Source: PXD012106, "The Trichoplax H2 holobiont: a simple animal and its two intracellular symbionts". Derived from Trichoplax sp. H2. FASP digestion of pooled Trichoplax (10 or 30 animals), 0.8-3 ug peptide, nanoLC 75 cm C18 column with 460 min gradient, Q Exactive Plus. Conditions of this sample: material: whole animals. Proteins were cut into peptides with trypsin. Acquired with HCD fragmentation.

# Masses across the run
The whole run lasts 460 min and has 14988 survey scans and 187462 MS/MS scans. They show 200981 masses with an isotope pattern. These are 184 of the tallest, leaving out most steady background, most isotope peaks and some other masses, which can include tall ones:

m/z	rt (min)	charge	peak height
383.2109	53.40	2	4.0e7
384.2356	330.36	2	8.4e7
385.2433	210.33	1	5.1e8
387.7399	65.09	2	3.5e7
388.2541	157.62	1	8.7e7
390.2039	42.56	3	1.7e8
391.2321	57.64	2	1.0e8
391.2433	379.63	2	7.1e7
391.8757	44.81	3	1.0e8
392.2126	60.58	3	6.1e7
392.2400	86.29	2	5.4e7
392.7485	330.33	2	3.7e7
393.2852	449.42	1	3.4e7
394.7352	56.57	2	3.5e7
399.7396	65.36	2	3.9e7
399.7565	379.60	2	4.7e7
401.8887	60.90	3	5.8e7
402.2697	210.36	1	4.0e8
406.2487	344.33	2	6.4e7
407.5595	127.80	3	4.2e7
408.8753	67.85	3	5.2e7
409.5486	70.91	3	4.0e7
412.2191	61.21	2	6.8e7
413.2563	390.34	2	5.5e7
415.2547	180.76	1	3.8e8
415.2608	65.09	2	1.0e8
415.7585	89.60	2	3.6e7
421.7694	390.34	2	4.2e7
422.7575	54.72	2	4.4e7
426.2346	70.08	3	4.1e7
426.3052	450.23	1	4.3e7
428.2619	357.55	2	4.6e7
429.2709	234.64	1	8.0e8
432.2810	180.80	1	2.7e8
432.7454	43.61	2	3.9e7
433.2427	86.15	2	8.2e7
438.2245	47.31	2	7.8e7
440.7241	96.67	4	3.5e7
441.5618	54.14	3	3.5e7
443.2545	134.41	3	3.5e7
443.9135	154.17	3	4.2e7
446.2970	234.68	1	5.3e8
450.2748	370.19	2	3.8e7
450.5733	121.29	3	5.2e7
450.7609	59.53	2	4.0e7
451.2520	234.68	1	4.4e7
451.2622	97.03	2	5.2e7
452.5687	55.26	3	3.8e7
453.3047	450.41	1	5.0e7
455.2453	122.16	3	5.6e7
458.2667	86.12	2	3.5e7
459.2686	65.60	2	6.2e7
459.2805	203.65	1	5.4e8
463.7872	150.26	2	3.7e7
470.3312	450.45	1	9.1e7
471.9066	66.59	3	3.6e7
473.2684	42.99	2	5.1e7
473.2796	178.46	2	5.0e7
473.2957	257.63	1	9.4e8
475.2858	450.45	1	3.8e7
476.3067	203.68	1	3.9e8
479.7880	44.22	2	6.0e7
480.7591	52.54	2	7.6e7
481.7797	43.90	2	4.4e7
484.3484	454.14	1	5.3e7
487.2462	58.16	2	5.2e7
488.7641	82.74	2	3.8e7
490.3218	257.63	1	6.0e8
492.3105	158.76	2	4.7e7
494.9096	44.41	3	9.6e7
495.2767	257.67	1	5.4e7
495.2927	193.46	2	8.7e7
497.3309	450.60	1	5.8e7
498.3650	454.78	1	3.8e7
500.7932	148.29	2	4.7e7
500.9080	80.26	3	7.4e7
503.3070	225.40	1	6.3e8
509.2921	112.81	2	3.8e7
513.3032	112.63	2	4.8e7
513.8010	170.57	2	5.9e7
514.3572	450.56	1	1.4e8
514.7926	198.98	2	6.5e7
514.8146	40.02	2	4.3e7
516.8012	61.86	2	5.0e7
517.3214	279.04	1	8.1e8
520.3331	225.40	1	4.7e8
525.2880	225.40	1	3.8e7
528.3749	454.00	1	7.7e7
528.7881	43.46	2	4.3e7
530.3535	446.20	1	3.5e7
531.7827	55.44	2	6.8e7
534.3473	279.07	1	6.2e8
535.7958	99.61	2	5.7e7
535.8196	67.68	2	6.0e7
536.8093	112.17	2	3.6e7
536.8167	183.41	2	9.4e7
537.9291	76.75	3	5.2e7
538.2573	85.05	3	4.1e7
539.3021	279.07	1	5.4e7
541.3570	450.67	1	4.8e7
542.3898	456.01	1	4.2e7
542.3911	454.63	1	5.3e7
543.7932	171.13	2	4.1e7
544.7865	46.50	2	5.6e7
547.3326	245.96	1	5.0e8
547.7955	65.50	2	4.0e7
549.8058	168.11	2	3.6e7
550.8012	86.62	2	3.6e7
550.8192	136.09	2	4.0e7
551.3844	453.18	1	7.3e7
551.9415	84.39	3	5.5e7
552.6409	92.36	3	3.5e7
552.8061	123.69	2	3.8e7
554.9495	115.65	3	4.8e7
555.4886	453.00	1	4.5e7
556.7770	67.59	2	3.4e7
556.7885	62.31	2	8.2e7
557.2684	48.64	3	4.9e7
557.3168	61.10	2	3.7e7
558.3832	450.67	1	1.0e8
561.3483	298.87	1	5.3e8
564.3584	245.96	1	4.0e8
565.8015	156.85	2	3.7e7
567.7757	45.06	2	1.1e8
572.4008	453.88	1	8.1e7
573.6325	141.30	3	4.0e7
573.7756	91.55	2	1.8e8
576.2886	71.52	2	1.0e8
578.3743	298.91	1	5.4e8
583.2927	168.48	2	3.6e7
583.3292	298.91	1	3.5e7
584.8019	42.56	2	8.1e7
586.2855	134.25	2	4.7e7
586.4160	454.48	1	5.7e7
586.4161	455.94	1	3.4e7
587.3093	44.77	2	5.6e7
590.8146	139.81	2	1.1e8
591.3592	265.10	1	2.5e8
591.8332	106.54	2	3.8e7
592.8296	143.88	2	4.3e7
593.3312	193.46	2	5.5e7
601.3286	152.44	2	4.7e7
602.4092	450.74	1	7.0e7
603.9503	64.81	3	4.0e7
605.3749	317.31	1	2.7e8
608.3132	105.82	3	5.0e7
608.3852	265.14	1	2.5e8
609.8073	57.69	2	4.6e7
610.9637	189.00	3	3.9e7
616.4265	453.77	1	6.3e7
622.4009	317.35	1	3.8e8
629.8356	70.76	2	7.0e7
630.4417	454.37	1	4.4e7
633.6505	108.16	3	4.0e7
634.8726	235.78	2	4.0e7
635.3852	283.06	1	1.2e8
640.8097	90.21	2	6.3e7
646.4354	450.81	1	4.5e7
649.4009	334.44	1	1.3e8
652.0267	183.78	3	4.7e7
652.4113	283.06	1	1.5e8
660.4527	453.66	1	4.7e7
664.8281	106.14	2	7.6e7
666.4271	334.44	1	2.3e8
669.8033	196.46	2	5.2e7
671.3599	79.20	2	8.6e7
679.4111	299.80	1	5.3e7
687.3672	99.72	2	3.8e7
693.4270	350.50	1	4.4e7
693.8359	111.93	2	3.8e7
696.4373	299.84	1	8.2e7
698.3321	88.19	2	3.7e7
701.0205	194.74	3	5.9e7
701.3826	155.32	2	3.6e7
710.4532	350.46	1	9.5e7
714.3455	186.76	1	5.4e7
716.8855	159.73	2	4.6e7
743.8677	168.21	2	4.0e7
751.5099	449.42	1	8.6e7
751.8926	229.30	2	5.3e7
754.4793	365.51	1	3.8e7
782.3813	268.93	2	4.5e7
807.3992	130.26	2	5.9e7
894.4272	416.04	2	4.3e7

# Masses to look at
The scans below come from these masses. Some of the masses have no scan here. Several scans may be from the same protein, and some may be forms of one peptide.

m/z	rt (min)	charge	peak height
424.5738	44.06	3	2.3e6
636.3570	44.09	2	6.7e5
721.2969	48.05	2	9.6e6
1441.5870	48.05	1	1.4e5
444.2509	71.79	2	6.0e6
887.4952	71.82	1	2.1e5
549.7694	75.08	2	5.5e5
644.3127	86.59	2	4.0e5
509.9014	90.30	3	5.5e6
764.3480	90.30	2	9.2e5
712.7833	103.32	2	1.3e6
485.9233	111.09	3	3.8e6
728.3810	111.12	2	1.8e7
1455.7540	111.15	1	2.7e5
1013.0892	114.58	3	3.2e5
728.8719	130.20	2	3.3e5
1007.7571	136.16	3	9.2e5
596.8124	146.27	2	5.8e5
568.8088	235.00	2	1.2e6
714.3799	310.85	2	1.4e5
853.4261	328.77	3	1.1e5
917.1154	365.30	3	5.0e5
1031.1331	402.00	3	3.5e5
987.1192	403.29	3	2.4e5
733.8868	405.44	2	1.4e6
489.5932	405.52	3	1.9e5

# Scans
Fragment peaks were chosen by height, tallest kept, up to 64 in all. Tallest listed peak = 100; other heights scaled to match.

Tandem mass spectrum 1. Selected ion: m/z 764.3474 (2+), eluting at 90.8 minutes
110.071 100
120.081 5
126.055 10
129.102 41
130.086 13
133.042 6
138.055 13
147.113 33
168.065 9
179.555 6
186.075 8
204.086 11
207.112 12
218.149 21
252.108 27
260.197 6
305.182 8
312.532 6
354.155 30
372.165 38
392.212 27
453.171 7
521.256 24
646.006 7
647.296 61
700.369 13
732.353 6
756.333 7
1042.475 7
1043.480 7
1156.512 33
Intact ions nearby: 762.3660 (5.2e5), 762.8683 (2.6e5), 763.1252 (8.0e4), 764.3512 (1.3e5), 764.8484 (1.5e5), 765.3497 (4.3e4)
Top candidate: SFHNC(cam)TFLESSAK, 0.99
From: small monomeric GTPase (TRIADDRAFT_55369, B3RUQ0, Trichoplax adhaerens)
Marked peaks:
m/z 110.071: immonium H
m/z 120.081: immonium F
m/z 129.102: y(1)-H2O
m/z 130.086: y(1)-NH3
m/z 133.042: immonium C(cam)
m/z 147.113: y(1)
m/z 207.112: a(2)
m/z 218.149: y(2)
m/z 252.108: internal HN
m/z 305.182: y(3)
m/z 354.155: b(3)-H2O
m/z 372.165: b(3)
m/z 392.212: y(4)
m/z 521.256: y(5)
m/z 647.296: y(11)(2+)
m/z 1042.475: y(9)
m/z 1043.480: y(9) M+1
m/z 1156.512: y(10)

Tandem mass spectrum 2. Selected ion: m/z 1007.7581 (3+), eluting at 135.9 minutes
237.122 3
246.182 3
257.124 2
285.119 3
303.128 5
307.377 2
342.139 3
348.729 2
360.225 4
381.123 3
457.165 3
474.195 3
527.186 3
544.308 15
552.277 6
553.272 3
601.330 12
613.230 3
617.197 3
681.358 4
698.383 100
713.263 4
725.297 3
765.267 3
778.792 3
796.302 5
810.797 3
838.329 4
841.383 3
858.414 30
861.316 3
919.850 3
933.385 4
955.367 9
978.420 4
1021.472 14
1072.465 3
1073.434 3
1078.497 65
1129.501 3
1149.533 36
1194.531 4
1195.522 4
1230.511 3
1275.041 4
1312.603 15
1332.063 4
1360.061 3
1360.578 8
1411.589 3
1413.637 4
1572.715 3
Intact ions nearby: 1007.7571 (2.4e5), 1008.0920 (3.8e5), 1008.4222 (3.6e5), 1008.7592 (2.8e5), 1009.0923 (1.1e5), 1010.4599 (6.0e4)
Top candidate: SNTGNC(cam)MLTSHC(cam)SGTTYAGYC(cam)PGPSNVK, 0.99
From: Peptidase M15C domain-containing protein (TRIADDRAFT_64380, B3SC14, Trichoplax adhaerens)
Marked peaks:
m/z 246.182: y(2)
m/z 285.119: b(3)-H2O
m/z 303.128: b(3)
m/z 342.139: b(4)-H2O
m/z 360.225: y(3)
m/z 381.123: internal GYC(cam)
m/z 457.165: b(5)-NH3
m/z 474.195: b(5)
m/z 544.308: y(5)
m/z 552.277: internal PGPSNV
m/z 601.330: y(6)
m/z 617.197: b(6)-NH3
m/z 681.358: y(7)-NH3
m/z 698.383: y(7)
m/z 765.267: b(7)
m/z 796.302: b(15)-NH3(2+)
m/z 841.383: y(8)-NH3
m/z 858.414: y(8)
m/z 861.316: b(8)-NH3
m/z 978.420: y(18)(2+)
m/z 1021.472: y(9)
m/z 1072.465: y(20)(2+)
m/z 1073.434: b(20)-H2O(2+)
m/z 1078.497: y(10)
m/z 1149.533: y(11)
m/z 1194.531: y(22)(2+)
m/z 1312.603: y(12)
m/z 1360.061: y(25)(2+)
m/z 1413.637: y(13)

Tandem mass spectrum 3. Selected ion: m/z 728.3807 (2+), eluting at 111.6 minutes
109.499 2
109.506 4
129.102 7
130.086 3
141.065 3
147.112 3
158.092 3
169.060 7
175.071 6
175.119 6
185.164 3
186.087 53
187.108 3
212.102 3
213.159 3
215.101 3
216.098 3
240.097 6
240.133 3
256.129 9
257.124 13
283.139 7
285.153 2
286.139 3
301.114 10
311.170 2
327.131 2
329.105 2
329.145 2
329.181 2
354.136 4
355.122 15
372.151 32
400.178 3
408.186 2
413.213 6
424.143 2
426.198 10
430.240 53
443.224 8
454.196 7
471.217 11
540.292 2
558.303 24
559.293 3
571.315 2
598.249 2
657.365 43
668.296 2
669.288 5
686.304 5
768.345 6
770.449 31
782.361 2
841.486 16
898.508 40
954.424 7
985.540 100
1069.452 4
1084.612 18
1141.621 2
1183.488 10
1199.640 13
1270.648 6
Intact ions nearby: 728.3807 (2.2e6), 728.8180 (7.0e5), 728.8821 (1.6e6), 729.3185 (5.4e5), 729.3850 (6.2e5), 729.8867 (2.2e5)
Top candidate: ANADVSGAIVQPASR, 0.98
From: Peptidase M15C domain-containing protein (TRIADDRAFT_64380, B3SC14, Trichoplax adhaerens)
Marked peaks:
m/z 158.092: a(2)
m/z 169.060: b(2)-NH3
m/z 175.119: y(1)
m/z 185.164: internal IV-CO
m/z 186.087: b(2)
m/z 187.108: internal VS
m/z 213.159: internal IV
m/z 215.101: internal DV
m/z 216.098: internal SGA
m/z 240.097: b(3)-NH3
m/z 256.129: internal PAS
m/z 257.124: b(3)
m/z 286.139: internal ADV
m/z 301.114: internal NAD
m/z 329.181: internal SGAI
m/z 354.136: b(4)-H2O
m/z 355.122: b(4)-NH3
m/z 372.151: b(4)
m/z 413.213: y(4)-NH3
m/z 430.240: y(4)
m/z 443.224: a(5)
m/z 454.196: b(5)-NH3
m/z 471.217: b(5)
m/z 540.292: y(5)-H2O
m/z 558.303: y(5)
m/z 598.249: b(7)-NH3
m/z 657.365: y(6)
m/z 668.296: b(8)-H2O
m/z 669.288: b(8)-NH3
m/z 686.304: b(8)
m/z 770.449: y(7)
m/z 782.361: b(9)-NH3
m/z 841.486: y(8)
m/z 898.508: y(9)
m/z 985.540: y(10)
m/z 1084.612: y(11)
m/z 1199.640: y(12)

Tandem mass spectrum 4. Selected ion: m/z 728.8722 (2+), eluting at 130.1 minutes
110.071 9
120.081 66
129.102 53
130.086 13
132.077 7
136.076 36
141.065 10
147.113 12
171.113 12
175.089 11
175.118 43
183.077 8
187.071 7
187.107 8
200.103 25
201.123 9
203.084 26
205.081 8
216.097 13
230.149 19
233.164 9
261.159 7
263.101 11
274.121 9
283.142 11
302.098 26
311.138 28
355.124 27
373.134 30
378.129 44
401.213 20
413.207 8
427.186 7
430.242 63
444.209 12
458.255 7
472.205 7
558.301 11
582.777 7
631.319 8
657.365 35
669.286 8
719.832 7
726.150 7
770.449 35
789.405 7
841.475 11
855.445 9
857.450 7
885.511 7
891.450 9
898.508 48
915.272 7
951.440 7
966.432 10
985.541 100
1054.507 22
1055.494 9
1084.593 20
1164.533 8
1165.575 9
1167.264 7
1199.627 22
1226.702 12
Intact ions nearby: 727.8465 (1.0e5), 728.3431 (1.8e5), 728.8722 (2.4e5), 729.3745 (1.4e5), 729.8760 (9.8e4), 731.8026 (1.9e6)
Against scan 3, the neutral mass is about 0.98 Da heavier. Recurring here: that scan's y(5), y(6), y(7), y(8), y(9), y(10), y(11) and y(12). Shifted by that mass: scan 3's b(2) to 187.071, b(4) to 373.134, b(5) to 472.205.
Top candidate: AN(deam)ADVSGAIVQPASR, 0.98
From: Peptidase M15C domain-containing protein (TRIADDRAFT_64380, B3SC14, Trichoplax adhaerens)
Marked peaks:
m/z 175.118: y(1)
m/z 187.071: b(2)
m/z 187.107: internal VS
m/z 216.097: internal SGA
m/z 302.098: internal N(deam)AD
m/z 355.124: b(4)-H2O
m/z 373.134: b(4)
m/z 413.207: y(4)-NH3
m/z 430.242: y(4)
m/z 444.209: a(5)
m/z 472.205: b(5)
m/z 558.301: y(5)
m/z 657.365: y(6)
m/z 669.286: b(8)-H2O
m/z 770.449: y(7)
m/z 841.475: y(8)
m/z 898.508: y(9)
m/z 985.541: y(10)
m/z 1084.593: y(11)
m/z 1199.627: y(12)

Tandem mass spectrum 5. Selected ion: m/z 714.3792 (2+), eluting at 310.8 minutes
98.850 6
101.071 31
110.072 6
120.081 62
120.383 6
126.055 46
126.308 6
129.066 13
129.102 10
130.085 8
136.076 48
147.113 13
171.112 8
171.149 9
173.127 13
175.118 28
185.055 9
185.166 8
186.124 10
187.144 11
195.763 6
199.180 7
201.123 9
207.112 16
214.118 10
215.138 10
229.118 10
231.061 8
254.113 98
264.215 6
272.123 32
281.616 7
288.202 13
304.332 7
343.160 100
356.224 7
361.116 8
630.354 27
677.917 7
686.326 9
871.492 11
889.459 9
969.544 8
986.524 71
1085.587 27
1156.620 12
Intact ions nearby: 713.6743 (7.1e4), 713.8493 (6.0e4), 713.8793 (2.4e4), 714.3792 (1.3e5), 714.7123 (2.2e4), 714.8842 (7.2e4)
Top candidate: (ac)-TQAVDQINDILR, 0.99
From: Uncharacterized protein (TRIADDRAFT_59335, B3S4T2, Trichoplax adhaerens)
Marked peaks:
m/z 101.071: immonium Q
m/z 171.112: internal AV
m/z 175.118: y(1)
m/z 201.123: internal DI-CO
m/z 229.118: internal DI
m/z 254.113: b(2)-H2O
m/z 272.123: b(2)
m/z 288.202: y(2)
m/z 343.160: b(3)
m/z 630.354: y(5)
m/z 871.492: y(7)
m/z 986.524: y(8)
m/z 1085.587: y(9)
m/z 1156.620: y(10)

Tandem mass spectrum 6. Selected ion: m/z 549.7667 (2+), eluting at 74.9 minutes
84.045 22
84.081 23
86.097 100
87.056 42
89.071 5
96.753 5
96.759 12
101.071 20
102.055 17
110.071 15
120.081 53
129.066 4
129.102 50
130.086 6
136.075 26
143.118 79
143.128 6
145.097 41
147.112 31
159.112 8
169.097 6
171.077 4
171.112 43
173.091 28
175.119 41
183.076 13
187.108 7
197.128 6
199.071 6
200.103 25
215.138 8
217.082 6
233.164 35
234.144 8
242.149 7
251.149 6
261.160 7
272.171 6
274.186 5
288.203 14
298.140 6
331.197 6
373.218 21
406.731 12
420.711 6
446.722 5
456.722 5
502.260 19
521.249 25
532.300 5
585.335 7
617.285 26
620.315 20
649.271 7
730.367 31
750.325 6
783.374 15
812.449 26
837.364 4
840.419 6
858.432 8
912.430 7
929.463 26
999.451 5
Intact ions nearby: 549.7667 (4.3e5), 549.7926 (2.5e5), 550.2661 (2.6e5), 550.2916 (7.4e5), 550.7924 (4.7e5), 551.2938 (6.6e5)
Top candidate: VSEYVSC(cam)VR, 0.99
From: Ceramide transfer protein (TRIADDRAFT_22163, B3RS51, Trichoplax adhaerens)
Marked peaks:
m/z 84.045: immonium E-H2O
m/z 102.055: immonium E
m/z 136.075: immonium Y
m/z 159.112: a(2)
m/z 169.097: b(2)-H2O
m/z 175.119: y(1)
m/z 187.108: b(2)
m/z 274.186: y(2)
m/z 298.140: b(3)-H2O
m/z 456.722: y(7)(2+)
m/z 521.249: y(4)
m/z 620.315: y(5)
m/z 783.374: y(6)
m/z 912.430: y(7)
m/z 999.451: y(8)
Another precursor seems to contribute: AVAQLDEPTR (2+, m/z 550.29): b(2) 171.112, b(3) 242.149, y(3) 373.218, y(4) 502.260, y(5) 617.285, y(6) 730.367, y(7) 858.432, y(8) 929.463

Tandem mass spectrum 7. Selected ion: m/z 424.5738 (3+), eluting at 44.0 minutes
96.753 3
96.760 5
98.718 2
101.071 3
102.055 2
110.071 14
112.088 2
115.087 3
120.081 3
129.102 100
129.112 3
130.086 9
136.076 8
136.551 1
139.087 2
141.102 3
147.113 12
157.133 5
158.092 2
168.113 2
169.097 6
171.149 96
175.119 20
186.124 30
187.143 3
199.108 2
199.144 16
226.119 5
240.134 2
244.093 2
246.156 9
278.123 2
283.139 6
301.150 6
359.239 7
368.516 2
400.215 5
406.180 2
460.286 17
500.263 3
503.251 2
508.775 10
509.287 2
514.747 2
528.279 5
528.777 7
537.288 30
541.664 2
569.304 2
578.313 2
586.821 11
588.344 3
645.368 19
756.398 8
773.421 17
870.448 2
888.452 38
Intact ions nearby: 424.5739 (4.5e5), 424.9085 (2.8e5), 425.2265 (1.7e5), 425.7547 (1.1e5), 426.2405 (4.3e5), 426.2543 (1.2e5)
Top candidate: VVGKDQGQTLAR, 0.99
From: small monomeric GTPase (TRIADDRAFT_55369, B3RUQ0, Trichoplax adhaerens)
Marked peaks:
m/z 101.071: immonium Q
m/z 112.088: immonium R-NH3
m/z 129.112: immonium R
m/z 158.092: y(1)-NH3
m/z 171.149: a(2)
m/z 175.119: y(1)
m/z 186.124: internal GK
m/z 199.144: b(2)
m/z 244.093: internal DQ
m/z 246.156: y(2)
m/z 301.150: internal GKD
m/z 359.239: y(3)
m/z 400.215: internal VGKD
m/z 460.286: y(4)
m/z 500.263: y(9)-NH3(2+)
m/z 508.775: y(9)(2+)
m/z 528.279: y(10)-H2O(2+)
m/z 528.777: y(10)-NH3(2+)
m/z 537.288: y(10)(2+)
m/z 578.313: y(11)-NH3(2+)
m/z 586.821: y(11)(2+)
m/z 588.344: y(5)
m/z 645.368: y(6)
m/z 756.398: y(7)-NH3
m/z 773.421: y(7)
m/z 870.448: y(8)-H2O
m/z 888.452: y(8)

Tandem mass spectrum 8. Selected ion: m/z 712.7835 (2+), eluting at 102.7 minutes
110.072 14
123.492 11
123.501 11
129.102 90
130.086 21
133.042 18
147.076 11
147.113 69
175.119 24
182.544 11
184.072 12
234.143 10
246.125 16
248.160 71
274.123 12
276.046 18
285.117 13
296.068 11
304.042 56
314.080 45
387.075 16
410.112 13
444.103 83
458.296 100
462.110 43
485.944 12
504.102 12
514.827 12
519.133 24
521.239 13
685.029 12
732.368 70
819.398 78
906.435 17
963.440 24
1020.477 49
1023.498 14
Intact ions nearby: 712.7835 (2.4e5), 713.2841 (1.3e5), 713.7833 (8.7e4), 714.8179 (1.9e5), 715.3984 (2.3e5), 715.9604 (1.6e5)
Top candidate: C(pyrocam)C(cam)TGGSSGGC(cam)PLTK, 0.90
From: Peptidase M15C domain-containing protein (TRIADDRAFT_64380, B3SC14, Trichoplax adhaerens)
Marked peaks:
m/z 129.102: y(1)-H2O
m/z 130.086: y(1)-NH3
m/z 133.042: immonium C(cam)
m/z 147.113: y(1)
m/z 248.160: y(2)
m/z 276.046: a(2)
m/z 304.042: b(2)
m/z 387.075: b(3)-H2O
m/z 444.103: b(4)-H2O
m/z 458.296: y(4)
m/z 462.110: b(4)
m/z 519.133: b(5)
m/z 732.368: y(7)
m/z 819.398: y(8)
m/z 906.435: y(9)
m/z 1020.477: y(11)

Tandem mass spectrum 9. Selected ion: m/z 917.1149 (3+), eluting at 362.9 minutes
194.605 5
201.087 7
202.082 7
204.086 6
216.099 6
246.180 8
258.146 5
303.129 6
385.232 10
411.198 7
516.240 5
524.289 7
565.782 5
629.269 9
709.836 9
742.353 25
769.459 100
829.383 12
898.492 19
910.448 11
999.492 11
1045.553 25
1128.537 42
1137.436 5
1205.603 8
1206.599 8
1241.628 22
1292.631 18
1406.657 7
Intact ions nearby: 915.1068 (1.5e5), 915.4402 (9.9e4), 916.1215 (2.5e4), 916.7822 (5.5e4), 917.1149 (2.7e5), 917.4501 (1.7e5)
Top candidate: not identified

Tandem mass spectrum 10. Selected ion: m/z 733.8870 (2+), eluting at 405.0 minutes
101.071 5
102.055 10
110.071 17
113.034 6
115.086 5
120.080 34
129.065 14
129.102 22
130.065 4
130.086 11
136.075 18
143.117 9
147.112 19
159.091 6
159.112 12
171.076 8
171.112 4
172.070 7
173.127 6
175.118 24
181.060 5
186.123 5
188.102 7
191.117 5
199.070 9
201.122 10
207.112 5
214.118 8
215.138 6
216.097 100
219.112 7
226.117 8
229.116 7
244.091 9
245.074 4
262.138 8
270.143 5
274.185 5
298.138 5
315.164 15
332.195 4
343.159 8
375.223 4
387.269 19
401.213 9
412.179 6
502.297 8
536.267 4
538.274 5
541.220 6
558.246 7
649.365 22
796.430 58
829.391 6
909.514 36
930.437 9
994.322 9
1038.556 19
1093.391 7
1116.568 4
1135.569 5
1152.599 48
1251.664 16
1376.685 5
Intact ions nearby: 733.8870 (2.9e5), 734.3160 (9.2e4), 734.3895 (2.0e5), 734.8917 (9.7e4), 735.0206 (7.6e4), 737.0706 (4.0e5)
Top candidate: TNVNEIFFDLVR, 0.99
From: small monomeric GTPase (TRIADDRAFT_55369, B3RUQ0, Trichoplax adhaerens)
Marked peaks:
m/z 102.055: immonium E
m/z 120.080: immonium F
m/z 175.118: y(1)
m/z 186.123: internal NV-CO
m/z 188.102: a(2)
m/z 199.070: b(2)-NH3
m/z 201.122: internal DL-CO
m/z 214.118: internal NV
m/z 216.097: b(2)
m/z 229.116: internal DL
m/z 244.091: internal NE
m/z 274.185: y(2)
m/z 298.138: b(3)-NH3
m/z 315.164: b(3)
m/z 343.159: internal VNE
m/z 387.269: y(3)
m/z 412.179: b(4)-NH3
m/z 502.297: y(4)
m/z 541.220: b(5)-NH3
m/z 558.246: b(5)
m/z 649.365: y(5)
m/z 796.430: y(6)
m/z 909.514: y(7)
m/z 1038.556: y(8)
m/z 1135.569: y(9)-NH3
m/z 1152.599: y(9)
m/z 1251.664: y(10)

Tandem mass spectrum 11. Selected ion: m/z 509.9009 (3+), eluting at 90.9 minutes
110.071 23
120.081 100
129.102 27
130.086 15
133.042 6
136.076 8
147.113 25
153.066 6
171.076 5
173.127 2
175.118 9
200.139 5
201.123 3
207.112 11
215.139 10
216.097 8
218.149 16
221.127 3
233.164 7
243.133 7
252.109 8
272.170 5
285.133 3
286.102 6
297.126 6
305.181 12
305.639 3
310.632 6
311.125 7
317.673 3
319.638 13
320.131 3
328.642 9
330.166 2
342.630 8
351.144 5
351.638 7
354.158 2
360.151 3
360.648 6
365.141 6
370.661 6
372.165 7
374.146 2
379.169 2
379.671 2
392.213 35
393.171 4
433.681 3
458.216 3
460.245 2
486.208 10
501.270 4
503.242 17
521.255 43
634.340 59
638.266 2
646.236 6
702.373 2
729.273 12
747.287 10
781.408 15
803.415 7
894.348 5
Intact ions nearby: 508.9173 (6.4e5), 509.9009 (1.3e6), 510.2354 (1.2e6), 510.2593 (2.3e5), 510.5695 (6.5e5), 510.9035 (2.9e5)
The same neutral mass as scan 1, in a different charge state and at about the same time. The peaks in common include that scan's b(3), y(1), y(2), y(3), y(4) and y(5).
Top candidate: SFHNC(cam)TFLESSAK, 0.99
From: small monomeric GTPase (TRIADDRAFT_55369, B3RUQ0, Trichoplax adhaerens)
Marked peaks:
m/z 110.071: immonium H
m/z 120.081: immonium F
m/z 129.102: y(1)-H2O
m/z 130.086: y(1)-NH3
m/z 133.042: immonium C(cam)
m/z 147.113: y(1)
m/z 200.139: y(2)-H2O
m/z 201.123: y(2)-NH3
m/z 207.112: a(2)
m/z 215.139: internal LE-CO
m/z 218.149: y(2)
m/z 243.133: internal LE
m/z 252.109: internal HN
m/z 285.133: internal FH
m/z 305.181: y(3)
m/z 317.673: y(6)(2+)
m/z 330.166: internal LES
m/z 354.158: b(3)-H2O
m/z 365.141: b(6)-H2O(2+)
m/z 372.165: b(3)
m/z 374.146: b(6)(2+)
m/z 392.213: y(4)
m/z 458.216: a(4)
m/z 486.208: b(4)
m/z 503.242: y(5)-H2O
m/z 521.255: y(5)
m/z 634.340: y(6)
m/z 646.236: b(5)
m/z 729.273: b(6)-H2O
m/z 747.287: b(6)
m/z 781.408: y(7)
m/z 894.348: b(7)

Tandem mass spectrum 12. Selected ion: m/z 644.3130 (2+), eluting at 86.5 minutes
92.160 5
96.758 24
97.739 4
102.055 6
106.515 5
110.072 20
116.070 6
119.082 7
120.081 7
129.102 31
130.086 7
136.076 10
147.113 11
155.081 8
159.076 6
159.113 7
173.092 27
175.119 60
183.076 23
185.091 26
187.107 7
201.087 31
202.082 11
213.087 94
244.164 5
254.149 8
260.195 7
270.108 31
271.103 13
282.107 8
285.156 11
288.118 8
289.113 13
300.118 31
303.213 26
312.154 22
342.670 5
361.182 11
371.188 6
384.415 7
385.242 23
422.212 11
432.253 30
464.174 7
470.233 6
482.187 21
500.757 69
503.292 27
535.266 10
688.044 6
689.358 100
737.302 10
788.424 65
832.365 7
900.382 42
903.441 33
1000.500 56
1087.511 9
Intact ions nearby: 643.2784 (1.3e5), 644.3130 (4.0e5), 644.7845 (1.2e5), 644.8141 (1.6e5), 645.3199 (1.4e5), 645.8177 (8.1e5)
Top candidate: EASPDVGETNLR, 0.99
From: Ceramide transfer protein (TRIADDRAFT_22163, B3RS51, Trichoplax adhaerens)
Marked peaks:
m/z 102.055: a(1)
m/z 159.076: internal AS
m/z 173.092: a(2)
m/z 175.119: y(1)
m/z 183.076: b(2)-H2O
m/z 185.091: internal SP
m/z 201.087: b(2)
m/z 213.087: internal PD
m/z 270.108: b(3)-H2O
m/z 282.107: internal SPD-H2O
m/z 288.118: b(3)
m/z 300.118: internal SPD
m/z 312.154: internal PDV
m/z 482.187: b(5)-H2O
m/z 500.757: y(9)(2+)
m/z 503.292: y(4)
m/z 535.266: y(10)-H2O(2+)
m/z 689.358: y(6)
m/z 788.424: y(7)
m/z 903.441: y(8)
m/z 1000.500: y(9)

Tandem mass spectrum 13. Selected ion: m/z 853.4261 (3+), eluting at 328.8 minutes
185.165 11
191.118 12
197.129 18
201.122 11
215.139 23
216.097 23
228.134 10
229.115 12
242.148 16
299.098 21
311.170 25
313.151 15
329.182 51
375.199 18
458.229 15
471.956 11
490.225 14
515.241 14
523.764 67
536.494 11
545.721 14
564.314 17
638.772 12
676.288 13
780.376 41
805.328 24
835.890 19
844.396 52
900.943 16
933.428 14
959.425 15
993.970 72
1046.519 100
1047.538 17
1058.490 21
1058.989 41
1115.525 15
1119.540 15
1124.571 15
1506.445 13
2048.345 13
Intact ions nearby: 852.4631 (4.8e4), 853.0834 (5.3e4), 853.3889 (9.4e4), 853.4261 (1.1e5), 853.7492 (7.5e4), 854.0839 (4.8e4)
Top candidate: unassigned

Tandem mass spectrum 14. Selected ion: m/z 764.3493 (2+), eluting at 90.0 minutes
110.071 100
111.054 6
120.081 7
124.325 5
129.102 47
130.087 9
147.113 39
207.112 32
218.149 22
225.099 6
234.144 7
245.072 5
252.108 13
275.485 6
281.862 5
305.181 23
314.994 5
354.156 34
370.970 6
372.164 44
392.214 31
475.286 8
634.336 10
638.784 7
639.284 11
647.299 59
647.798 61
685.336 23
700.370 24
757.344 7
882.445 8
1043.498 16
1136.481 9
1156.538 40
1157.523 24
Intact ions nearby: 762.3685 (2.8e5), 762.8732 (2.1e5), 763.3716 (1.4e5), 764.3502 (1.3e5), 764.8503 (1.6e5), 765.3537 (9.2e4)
The same neutral mass as scan 11, at another charge. Recurring here: scan 11's b(3), y(1), y(2), y(3), y(4) and y(6).
Top candidate: SFHNC(cam)TFLESSAK, 0.99
From: small monomeric GTPase (TRIADDRAFT_55369, B3RUQ0, Trichoplax adhaerens)
Marked peaks:
m/z 110.071: immonium H
m/z 120.081: immonium F
m/z 129.102: y(1)-H2O
m/z 130.087: y(1)-NH3
m/z 147.113: y(1)
m/z 207.112: a(2)
m/z 218.149: y(2)
m/z 252.108: internal HN
m/z 305.181: y(3)
m/z 354.156: b(3)-H2O
m/z 372.164: b(3)
m/z 392.214: y(4)
m/z 634.336: y(6)
m/z 638.784: y(11)-NH3(2+)
m/z 647.299: y(11)(2+)
m/z 647.798: y(11)(2+) M+1
m/z 882.445: y(8)
m/z 1136.481: b(9)
m/z 1156.538: y(10)

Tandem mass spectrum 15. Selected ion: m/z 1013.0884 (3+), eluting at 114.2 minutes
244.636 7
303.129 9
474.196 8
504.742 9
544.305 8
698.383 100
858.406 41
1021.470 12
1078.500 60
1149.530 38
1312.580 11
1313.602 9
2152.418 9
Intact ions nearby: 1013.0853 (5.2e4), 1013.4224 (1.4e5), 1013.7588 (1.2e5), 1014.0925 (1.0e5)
Against scan 2, this peptide measures about 15.99 Da heavier. Shared peaks include scan 2's b(5), y(5), y(7), y(8), y(9), y(10), y(11) and y(12).
Top candidate: SNTGNC(cam)M(ox)LTSHC(cam)SGTTYAGYC(cam)PGPSNVK, 0.90
From: Peptidase M15C domain-containing protein (TRIADDRAFT_64380, B3SC14, Trichoplax adhaerens)
Marked peaks:
m/z 303.129: b(3)
m/z 474.196: b(5)
m/z 544.305: y(5)
m/z 698.383: y(7)
m/z 858.406: y(8)
m/z 1021.470: y(9)
m/z 1078.500: y(10)
m/z 1149.530: y(11)
m/z 1312.580: y(12)

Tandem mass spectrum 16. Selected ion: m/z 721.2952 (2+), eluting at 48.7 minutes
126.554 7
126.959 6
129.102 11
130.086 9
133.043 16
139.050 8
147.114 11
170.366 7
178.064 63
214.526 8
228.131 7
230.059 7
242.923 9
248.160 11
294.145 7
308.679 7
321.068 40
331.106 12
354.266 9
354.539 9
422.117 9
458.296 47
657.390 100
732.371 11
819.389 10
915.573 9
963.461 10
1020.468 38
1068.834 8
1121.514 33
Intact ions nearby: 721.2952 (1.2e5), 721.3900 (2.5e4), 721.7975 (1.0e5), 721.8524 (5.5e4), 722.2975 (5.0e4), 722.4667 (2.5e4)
Against scan 8, this peptide measures about 17.02 Da heavier. The peaks in common include scan 8's y(1), y(2), y(4), y(7), y(8) and y(11). Shifted by that mass: scan 8's b(2) to 321.068.
Top candidate: C(cam)C(cam)TGGSSGGC(cam)PLTK, 0.99
From: Peptidase M15C domain-containing protein (TRIADDRAFT_64380, B3SC14, Trichoplax adhaerens)
Marked peaks:
m/z 129.102: y(1)-H2O
m/z 130.086: y(1)-NH3
m/z 133.043: a(1)
m/z 147.114: y(1)
m/z 248.160: y(2)
m/z 321.068: b(2)
m/z 422.117: b(3)
m/z 458.296: y(4)
m/z 732.371: y(7)
m/z 819.389: y(8)
m/z 963.461: y(10)
m/z 1020.468: y(11)
m/z 1121.514: y(12)

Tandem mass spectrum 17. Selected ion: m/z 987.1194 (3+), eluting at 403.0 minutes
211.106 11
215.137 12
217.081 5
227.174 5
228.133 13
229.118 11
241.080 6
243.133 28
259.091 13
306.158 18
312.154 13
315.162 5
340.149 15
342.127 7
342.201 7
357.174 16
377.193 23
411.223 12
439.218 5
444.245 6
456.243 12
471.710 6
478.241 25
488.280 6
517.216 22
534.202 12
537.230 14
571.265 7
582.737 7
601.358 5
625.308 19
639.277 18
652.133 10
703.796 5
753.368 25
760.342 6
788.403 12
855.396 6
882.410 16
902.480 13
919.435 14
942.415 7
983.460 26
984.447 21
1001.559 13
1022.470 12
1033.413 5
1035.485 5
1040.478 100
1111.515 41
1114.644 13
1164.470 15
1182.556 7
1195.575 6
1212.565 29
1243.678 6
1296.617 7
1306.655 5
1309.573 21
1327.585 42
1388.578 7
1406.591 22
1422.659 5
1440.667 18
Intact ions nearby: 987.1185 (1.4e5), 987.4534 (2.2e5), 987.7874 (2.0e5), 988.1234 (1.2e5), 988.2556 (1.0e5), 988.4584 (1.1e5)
Top candidate: QVEVDSSQC(cam)MLEILDTAGTEQFTAMR, 0.99
From: small monomeric GTPase (TRIADDRAFT_55369, B3RUQ0, Trichoplax adhaerens)
Marked peaks:
m/z 211.106: b(2)-NH3
m/z 215.137: internal LE-CO
m/z 217.081: internal DT
m/z 227.174: internal IL
m/z 228.133: b(2)
m/z 229.118: internal VE
m/z 243.133: internal LE
m/z 306.158: y(2)
m/z 340.149: b(3)-NH3
m/z 342.201: internal ILD
m/z 357.174: b(3)
m/z 377.193: y(3)
m/z 439.218: b(4)-NH3
m/z 456.243: b(4)
m/z 478.241: y(4)
m/z 534.202: internal C(cam)MLE
m/z 571.265: b(5)
m/z 625.308: y(5)
m/z 753.368: y(6)
m/z 882.410: y(7)
m/z 983.460: y(8)
m/z 1022.470: y(9)-H2O
m/z 1033.413: b(9)
m/z 1040.478: y(9)
m/z 1111.515: y(10)
m/z 1164.470: b(10)
m/z 1212.565: y(11)
m/z 1309.573: y(12)-H2O
m/z 1327.585: y(12)
m/z 1388.578: b(12)-H2O
m/z 1406.591: b(12)
m/z 1422.659: y(13)-H2O
m/z 1440.667: y(13)

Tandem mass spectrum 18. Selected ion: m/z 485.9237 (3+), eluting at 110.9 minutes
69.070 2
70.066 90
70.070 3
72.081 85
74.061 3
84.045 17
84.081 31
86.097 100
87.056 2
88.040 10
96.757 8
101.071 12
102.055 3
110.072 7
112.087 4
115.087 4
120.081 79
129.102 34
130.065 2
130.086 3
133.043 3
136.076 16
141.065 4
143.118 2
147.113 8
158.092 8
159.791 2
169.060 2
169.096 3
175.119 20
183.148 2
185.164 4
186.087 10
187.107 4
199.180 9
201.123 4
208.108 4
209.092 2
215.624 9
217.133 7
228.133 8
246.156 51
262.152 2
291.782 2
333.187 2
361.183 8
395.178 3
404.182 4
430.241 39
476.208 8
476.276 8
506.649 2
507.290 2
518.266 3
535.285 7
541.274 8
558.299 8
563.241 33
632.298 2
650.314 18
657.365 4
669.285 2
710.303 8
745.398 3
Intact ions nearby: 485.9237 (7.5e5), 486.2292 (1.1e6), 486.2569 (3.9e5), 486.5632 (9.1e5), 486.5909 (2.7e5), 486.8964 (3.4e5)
Same neutral mass as scan 3, at another charge. Shared peaks include scan 3's b(2), y(1), y(4), y(5) and y(6).
Top candidate: ANADVSGAIVQPASR, 0.99
From: Peptidase M15C domain-containing protein (TRIADDRAFT_64380, B3SC14, Trichoplax adhaerens)
Marked peaks:
m/z 70.066: immonium P
m/z 72.081: immonium V
m/z 84.045: immonium Q-NH3
m/z 86.097: immonium L/I
m/z 87.056: immonium N
m/z 88.040: immonium D
m/z 101.071: immonium Q
m/z 112.087: immonium R-NH3
m/z 158.092: a(2)
m/z 169.060: b(2)-NH3
m/z 169.096: internal PA
m/z 175.119: y(1)
m/z 186.087: b(2)
m/z 187.107: internal VS
m/z 215.624: y(4)(2+)
m/z 228.133: internal VQ
m/z 262.152: y(2)
m/z 333.187: y(3)
m/z 430.241: y(4)
m/z 541.274: y(5)-NH3
m/z 558.299: y(5)
m/z 657.365: y(6)
m/z 669.285: b(8)-NH3
Another precursor seems to contribute: KVGSYDPFSDDAR (3+, m/z 486.23): y(2) 246.156, y(3) 361.183, y(4) 476.208, b(5) 535.285, y(5) 563.241, b(6) 650.314

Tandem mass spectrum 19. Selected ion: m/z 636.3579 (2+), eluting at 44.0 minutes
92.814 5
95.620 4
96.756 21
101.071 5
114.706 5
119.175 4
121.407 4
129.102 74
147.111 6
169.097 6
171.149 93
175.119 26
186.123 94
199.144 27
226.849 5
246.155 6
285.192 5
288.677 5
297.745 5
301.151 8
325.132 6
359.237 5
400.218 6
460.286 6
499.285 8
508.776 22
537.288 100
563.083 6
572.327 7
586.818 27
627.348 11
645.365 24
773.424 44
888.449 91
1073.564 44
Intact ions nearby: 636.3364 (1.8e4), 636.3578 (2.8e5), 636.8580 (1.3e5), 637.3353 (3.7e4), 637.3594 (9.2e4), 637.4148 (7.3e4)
Same neutral mass as scan 7, at another charge and at about the same time. Shared peaks include that scan's y(3), y(4), y(6), y(7), y(8), y(9)(2+), y(10)(2+) and y(11)(2+).
Top candidate: VVGKDQGQTLAR, 0.99
From: small monomeric GTPase (TRIADDRAFT_55369, B3RUQ0, Trichoplax adhaerens)
Marked peaks:
m/z 101.071: immonium Q
m/z 171.149: a(2)
m/z 175.119: y(1)
m/z 186.123: internal GK
m/z 199.144: b(2)
m/z 246.155: y(2)
m/z 285.192: internal VGK
m/z 301.151: internal GKD
m/z 359.237: y(3)
m/z 400.218: internal VGKD
m/z 460.286: y(4)
m/z 499.285: b(5)
m/z 508.776: y(9)(2+)
m/z 537.288: y(10)(2+)
m/z 586.818: y(11)(2+)
m/z 627.348: b(6)
m/z 645.365: y(6)
m/z 773.424: y(7)
m/z 888.449: y(8)
m/z 1073.564: y(10)

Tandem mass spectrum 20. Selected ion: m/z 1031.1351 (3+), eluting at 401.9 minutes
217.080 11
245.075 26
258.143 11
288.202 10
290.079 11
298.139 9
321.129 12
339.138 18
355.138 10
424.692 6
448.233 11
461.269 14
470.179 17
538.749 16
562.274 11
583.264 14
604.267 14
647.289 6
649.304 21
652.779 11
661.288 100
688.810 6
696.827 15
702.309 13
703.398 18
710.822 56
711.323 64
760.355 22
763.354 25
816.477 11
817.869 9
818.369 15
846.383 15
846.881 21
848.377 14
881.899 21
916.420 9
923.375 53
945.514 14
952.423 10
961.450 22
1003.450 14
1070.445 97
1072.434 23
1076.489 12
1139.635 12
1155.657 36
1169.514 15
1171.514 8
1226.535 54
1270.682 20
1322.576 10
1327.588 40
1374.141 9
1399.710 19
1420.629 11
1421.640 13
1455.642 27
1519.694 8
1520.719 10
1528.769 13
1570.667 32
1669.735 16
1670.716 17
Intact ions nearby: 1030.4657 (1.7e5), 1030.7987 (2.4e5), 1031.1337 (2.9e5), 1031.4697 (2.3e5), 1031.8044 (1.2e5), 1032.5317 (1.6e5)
Top candidate: SNHMIGHAIDMNVVDGATGVFC(cam)NSNC(cam)LR isolated at M+2, 0.99
From: Peptidase M15C domain-containing protein (TRIADDRAFT_64380, B3SC14, Trichoplax adhaerens)
Marked peaks:
m/z 258.143: internal TGV
m/z 288.202: y(2)
m/z 321.129: b(3)-H2O
m/z 339.138: b(3)
m/z 424.692: b(8)(2+)
m/z 448.233: y(3)
m/z 470.179: b(4)
m/z 538.749: b(10)(2+)
m/z 562.274: y(4)
m/z 583.264: b(5)
m/z 604.267: b(11)(2+)
m/z 649.304: y(5)
m/z 652.779: b(12)-NH3(2+)
m/z 661.288: b(12)(2+)
m/z 702.309: b(13)-NH3(2+)
m/z 710.822: b(13)(2+)
m/z 711.323: b(13)(2+) M+1
m/z 760.355: b(14)(2+)
m/z 763.354: y(6)
m/z 817.869: b(15)(2+)
m/z 818.369: b(15)(2+) M+1
m/z 846.383: b(16)(2+)
m/z 846.881: b(16)(2+) M+1
m/z 848.377: b(8)
m/z 881.899: b(17)(2+)
m/z 923.375: y(7)
m/z 952.423: b(19)-NH3(2+)
m/z 961.450: b(9)
m/z 1070.445: y(8)
m/z 1076.489: b(10)
m/z 1169.514: y(9)
m/z 1226.535: y(10)
m/z 1327.588: y(11)
m/z 1420.629: b(13)
m/z 1421.640: b(13) M+1
m/z 1455.642: y(13)
m/z 1519.694: b(14)
m/z 1570.667: y(14)
m/z 1669.735: y(15)

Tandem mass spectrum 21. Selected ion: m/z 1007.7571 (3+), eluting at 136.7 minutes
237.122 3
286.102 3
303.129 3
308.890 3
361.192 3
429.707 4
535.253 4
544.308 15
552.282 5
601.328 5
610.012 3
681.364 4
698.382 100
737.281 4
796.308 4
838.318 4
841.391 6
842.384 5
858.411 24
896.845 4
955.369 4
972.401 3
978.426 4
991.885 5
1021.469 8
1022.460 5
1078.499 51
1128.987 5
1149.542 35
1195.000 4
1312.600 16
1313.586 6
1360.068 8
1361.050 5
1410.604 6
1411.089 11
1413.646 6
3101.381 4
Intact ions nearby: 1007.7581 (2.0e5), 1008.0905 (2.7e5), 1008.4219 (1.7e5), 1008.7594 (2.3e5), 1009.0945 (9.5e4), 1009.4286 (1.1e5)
Same precursor as scan 2. Shared peaks include that scan's y(8), y(9), y(10), y(11), y(12), y(13), y(18)(2+) and y(25)(2+).
Top candidate: SNTGNC(cam)MLTSHC(cam)SGTTYAGYC(cam)PGPSNVK, 0.90
From: Peptidase M15C domain-containing protein (TRIADDRAFT_64380, B3SC14, Trichoplax adhaerens)
Marked peaks:
m/z 286.102: b(3)-NH3
m/z 303.129: b(3)
m/z 429.707: y(8)(2+)
m/z 544.308: y(5)
m/z 601.328: y(6)
m/z 681.364: y(7)-NH3
m/z 698.382: y(7)
m/z 796.308: b(15)-NH3(2+)
m/z 841.391: y(8)-NH3
m/z 858.411: y(8)
m/z 972.401: b(18)(2+)
m/z 978.426: y(18)(2+)
m/z 991.885: b(19)-H2O(2+)
m/z 1021.469: y(9)
m/z 1078.499: y(10)
m/z 1128.987: y(21)(2+)
m/z 1149.542: y(11)
m/z 1312.600: y(12)
m/z 1360.068: y(25)(2+)
m/z 1410.604: y(26)(2+)
m/z 1413.646: y(13)

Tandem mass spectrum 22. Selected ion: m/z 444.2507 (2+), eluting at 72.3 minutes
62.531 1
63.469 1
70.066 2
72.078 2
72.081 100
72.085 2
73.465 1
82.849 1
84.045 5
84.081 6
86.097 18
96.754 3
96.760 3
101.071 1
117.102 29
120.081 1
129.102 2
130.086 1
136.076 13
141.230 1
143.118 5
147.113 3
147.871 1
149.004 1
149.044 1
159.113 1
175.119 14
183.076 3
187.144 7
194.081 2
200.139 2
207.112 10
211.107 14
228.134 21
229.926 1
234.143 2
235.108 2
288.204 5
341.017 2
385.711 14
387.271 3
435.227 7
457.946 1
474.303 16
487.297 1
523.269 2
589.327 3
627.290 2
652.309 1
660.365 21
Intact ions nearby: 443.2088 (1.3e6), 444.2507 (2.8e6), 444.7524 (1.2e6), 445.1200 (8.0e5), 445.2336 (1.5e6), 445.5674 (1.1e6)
Top candidate: VQADSVLR, 0.99
From: Peptidase M15C domain-containing protein (TRIADDRAFT_64380, B3SC14, Trichoplax adhaerens)
Marked peaks:
m/z 72.081: immonium V
m/z 84.045: immonium Q-NH3
m/z 86.097: immonium L/I
m/z 101.071: immonium Q
m/z 175.119: y(1)
m/z 200.139: a(2)
m/z 211.107: b(2)-NH3
m/z 228.134: b(2)
m/z 288.204: y(2)
m/z 385.711: y(7)-H2O(2+)
m/z 387.271: y(3)
m/z 474.303: y(4)
m/z 589.327: y(5)
m/z 660.365: y(6)

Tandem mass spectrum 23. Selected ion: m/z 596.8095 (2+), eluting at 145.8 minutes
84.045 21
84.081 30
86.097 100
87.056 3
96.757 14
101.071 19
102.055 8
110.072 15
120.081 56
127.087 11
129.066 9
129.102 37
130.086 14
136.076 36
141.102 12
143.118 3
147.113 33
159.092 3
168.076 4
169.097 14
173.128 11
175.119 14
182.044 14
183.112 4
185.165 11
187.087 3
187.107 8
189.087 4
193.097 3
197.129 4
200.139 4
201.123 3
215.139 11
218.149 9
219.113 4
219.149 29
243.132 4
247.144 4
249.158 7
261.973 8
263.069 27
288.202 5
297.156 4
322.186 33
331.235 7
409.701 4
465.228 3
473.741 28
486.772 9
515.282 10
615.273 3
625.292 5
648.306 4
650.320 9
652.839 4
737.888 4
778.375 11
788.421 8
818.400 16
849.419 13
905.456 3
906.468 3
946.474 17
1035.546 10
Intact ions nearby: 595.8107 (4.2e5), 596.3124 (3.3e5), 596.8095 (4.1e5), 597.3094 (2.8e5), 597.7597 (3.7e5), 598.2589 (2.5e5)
Top candidate: FVPAQNVDFR, 0.99
From: Exocyst complex component Sec3 PIP2-binding N-terminal domain-containing protein (TRIADDRAFT_25724, B3RXF7, Trichoplax adhaerens)
Marked peaks:
m/z 84.045: immonium Q-NH3
m/z 87.056: immonium N
m/z 101.071: immonium Q
m/z 120.081: immonium F
m/z 175.119: y(1)
m/z 219.149: a(2)
m/z 247.144: b(2)
m/z 297.156: internal PAQ
m/z 322.186: y(2)
m/z 465.228: y(8)-NH3(2+)
m/z 473.741: y(8)(2+)
m/z 625.292: internal PAQNVD
m/z 650.320: y(5)
m/z 778.375: y(6)
m/z 849.419: y(7)
m/z 946.474: y(8)

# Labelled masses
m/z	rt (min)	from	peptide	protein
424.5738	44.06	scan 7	VVGKDQGQTLAR	small monomeric GTPase (B3RUQ0)
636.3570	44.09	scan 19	VVGKDQGQTLAR	small monomeric GTPase (B3RUQ0)
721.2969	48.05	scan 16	C(cam)C(cam)TGGSSGGC(cam)PLTK	Peptidase M15C domain-containing protein (B3SC14)
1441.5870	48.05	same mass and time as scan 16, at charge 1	C(cam)C(cam)TGGSSGGC(cam)PLTK	Peptidase M15C domain-containing protein (B3SC14)
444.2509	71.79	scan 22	VQADSVLR	Peptidase M15C domain-containing protein (B3SC14)
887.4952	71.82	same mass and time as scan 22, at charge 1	VQADSVLR	Peptidase M15C domain-containing protein (B3SC14)
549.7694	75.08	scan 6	VSEYVSC(cam)VR	Ceramide transfer protein (B3RS51)
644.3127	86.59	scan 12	EASPDVGETNLR	Ceramide transfer protein (B3RS51)
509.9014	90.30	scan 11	SFHNC(cam)TFLESSAK	small monomeric GTPase (B3RUQ0)
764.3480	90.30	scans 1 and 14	SFHNC(cam)TFLESSAK	small monomeric GTPase (B3RUQ0)
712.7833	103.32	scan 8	C(pyrocam)C(cam)TGGSSGGC(cam)PLTK	Peptidase M15C domain-containing protein (B3SC14)
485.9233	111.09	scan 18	ANADVSGAIVQPASR	Peptidase M15C domain-containing protein (B3SC14)
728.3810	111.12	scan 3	ANADVSGAIVQPASR	Peptidase M15C domain-containing protein (B3SC14)
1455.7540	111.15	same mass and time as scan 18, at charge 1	ANADVSGAIVQPASR	Peptidase M15C domain-containing protein (B3SC14)
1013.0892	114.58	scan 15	SNTGNC(cam)M(ox)LTSHC(cam)SGTTYAGYC(cam)PGPSNVK	Peptidase M15C domain-containing protein (B3SC14)
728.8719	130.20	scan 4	AN(deam)ADVSGAIVQPASR	Peptidase M15C domain-containing protein (B3SC14)
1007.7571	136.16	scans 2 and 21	SNTGNC(cam)MLTSHC(cam)SGTTYAGYC(cam)PGPSNVK	Peptidase M15C domain-containing protein (B3SC14)
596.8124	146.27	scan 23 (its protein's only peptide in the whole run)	FVPAQNVDFR	Exocyst complex component Sec3 PIP2-binding N-terminal domain-containing protein (B3RXF7) (rests on one peptide)
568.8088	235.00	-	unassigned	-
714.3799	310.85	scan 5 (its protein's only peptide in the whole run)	(ac)-TQAVDQINDILR	Uncharacterized protein (B3S4T2) (rests on one peptide)
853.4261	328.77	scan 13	unassigned	-
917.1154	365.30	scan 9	unassigned	-
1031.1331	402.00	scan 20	SNHMIGHAIDMNVVDGATGVFC(cam)NSNC(cam)LR isolated at M+2	Peptidase M15C domain-containing protein (B3SC14)
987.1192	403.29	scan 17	QVEVDSSQC(cam)MLEILDTAGTEQFTAMR	small monomeric GTPase (B3RUQ0)
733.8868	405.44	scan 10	TNVNEIFFDLVR	small monomeric GTPase (B3RUQ0)
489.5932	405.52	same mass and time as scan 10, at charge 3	TNVNEIFFDLVR	small monomeric GTPase (B3RUQ0)

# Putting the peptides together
- Scans 1, 7, 10, 11, 14, 17 and 19: 4 peptides of small monomeric GTPase (TRIADDRAFT_55369, B3RUQ0, Trichoplax adhaerens). These scans cover residues 43-68, 125-149 and 152-163 of its 186 residues.
- Scans 2, 3, 4, 8, 15, 16, 18, 20, 21 and 22: 5 peptides of Peptidase M15C domain-containing protein (TRIADDRAFT_64380, B3SC14, Trichoplax adhaerens). These scans cover residues 62-103, 146-188 and 204-211 of its 248 residues.
- Scans 6 and 12: 2 peptides of Ceramide transfer protein (TRIADDRAFT_22163, B3RS51, Trichoplax adhaerens). These scans cover residues 92-103 and 364-372 of its 589 residues.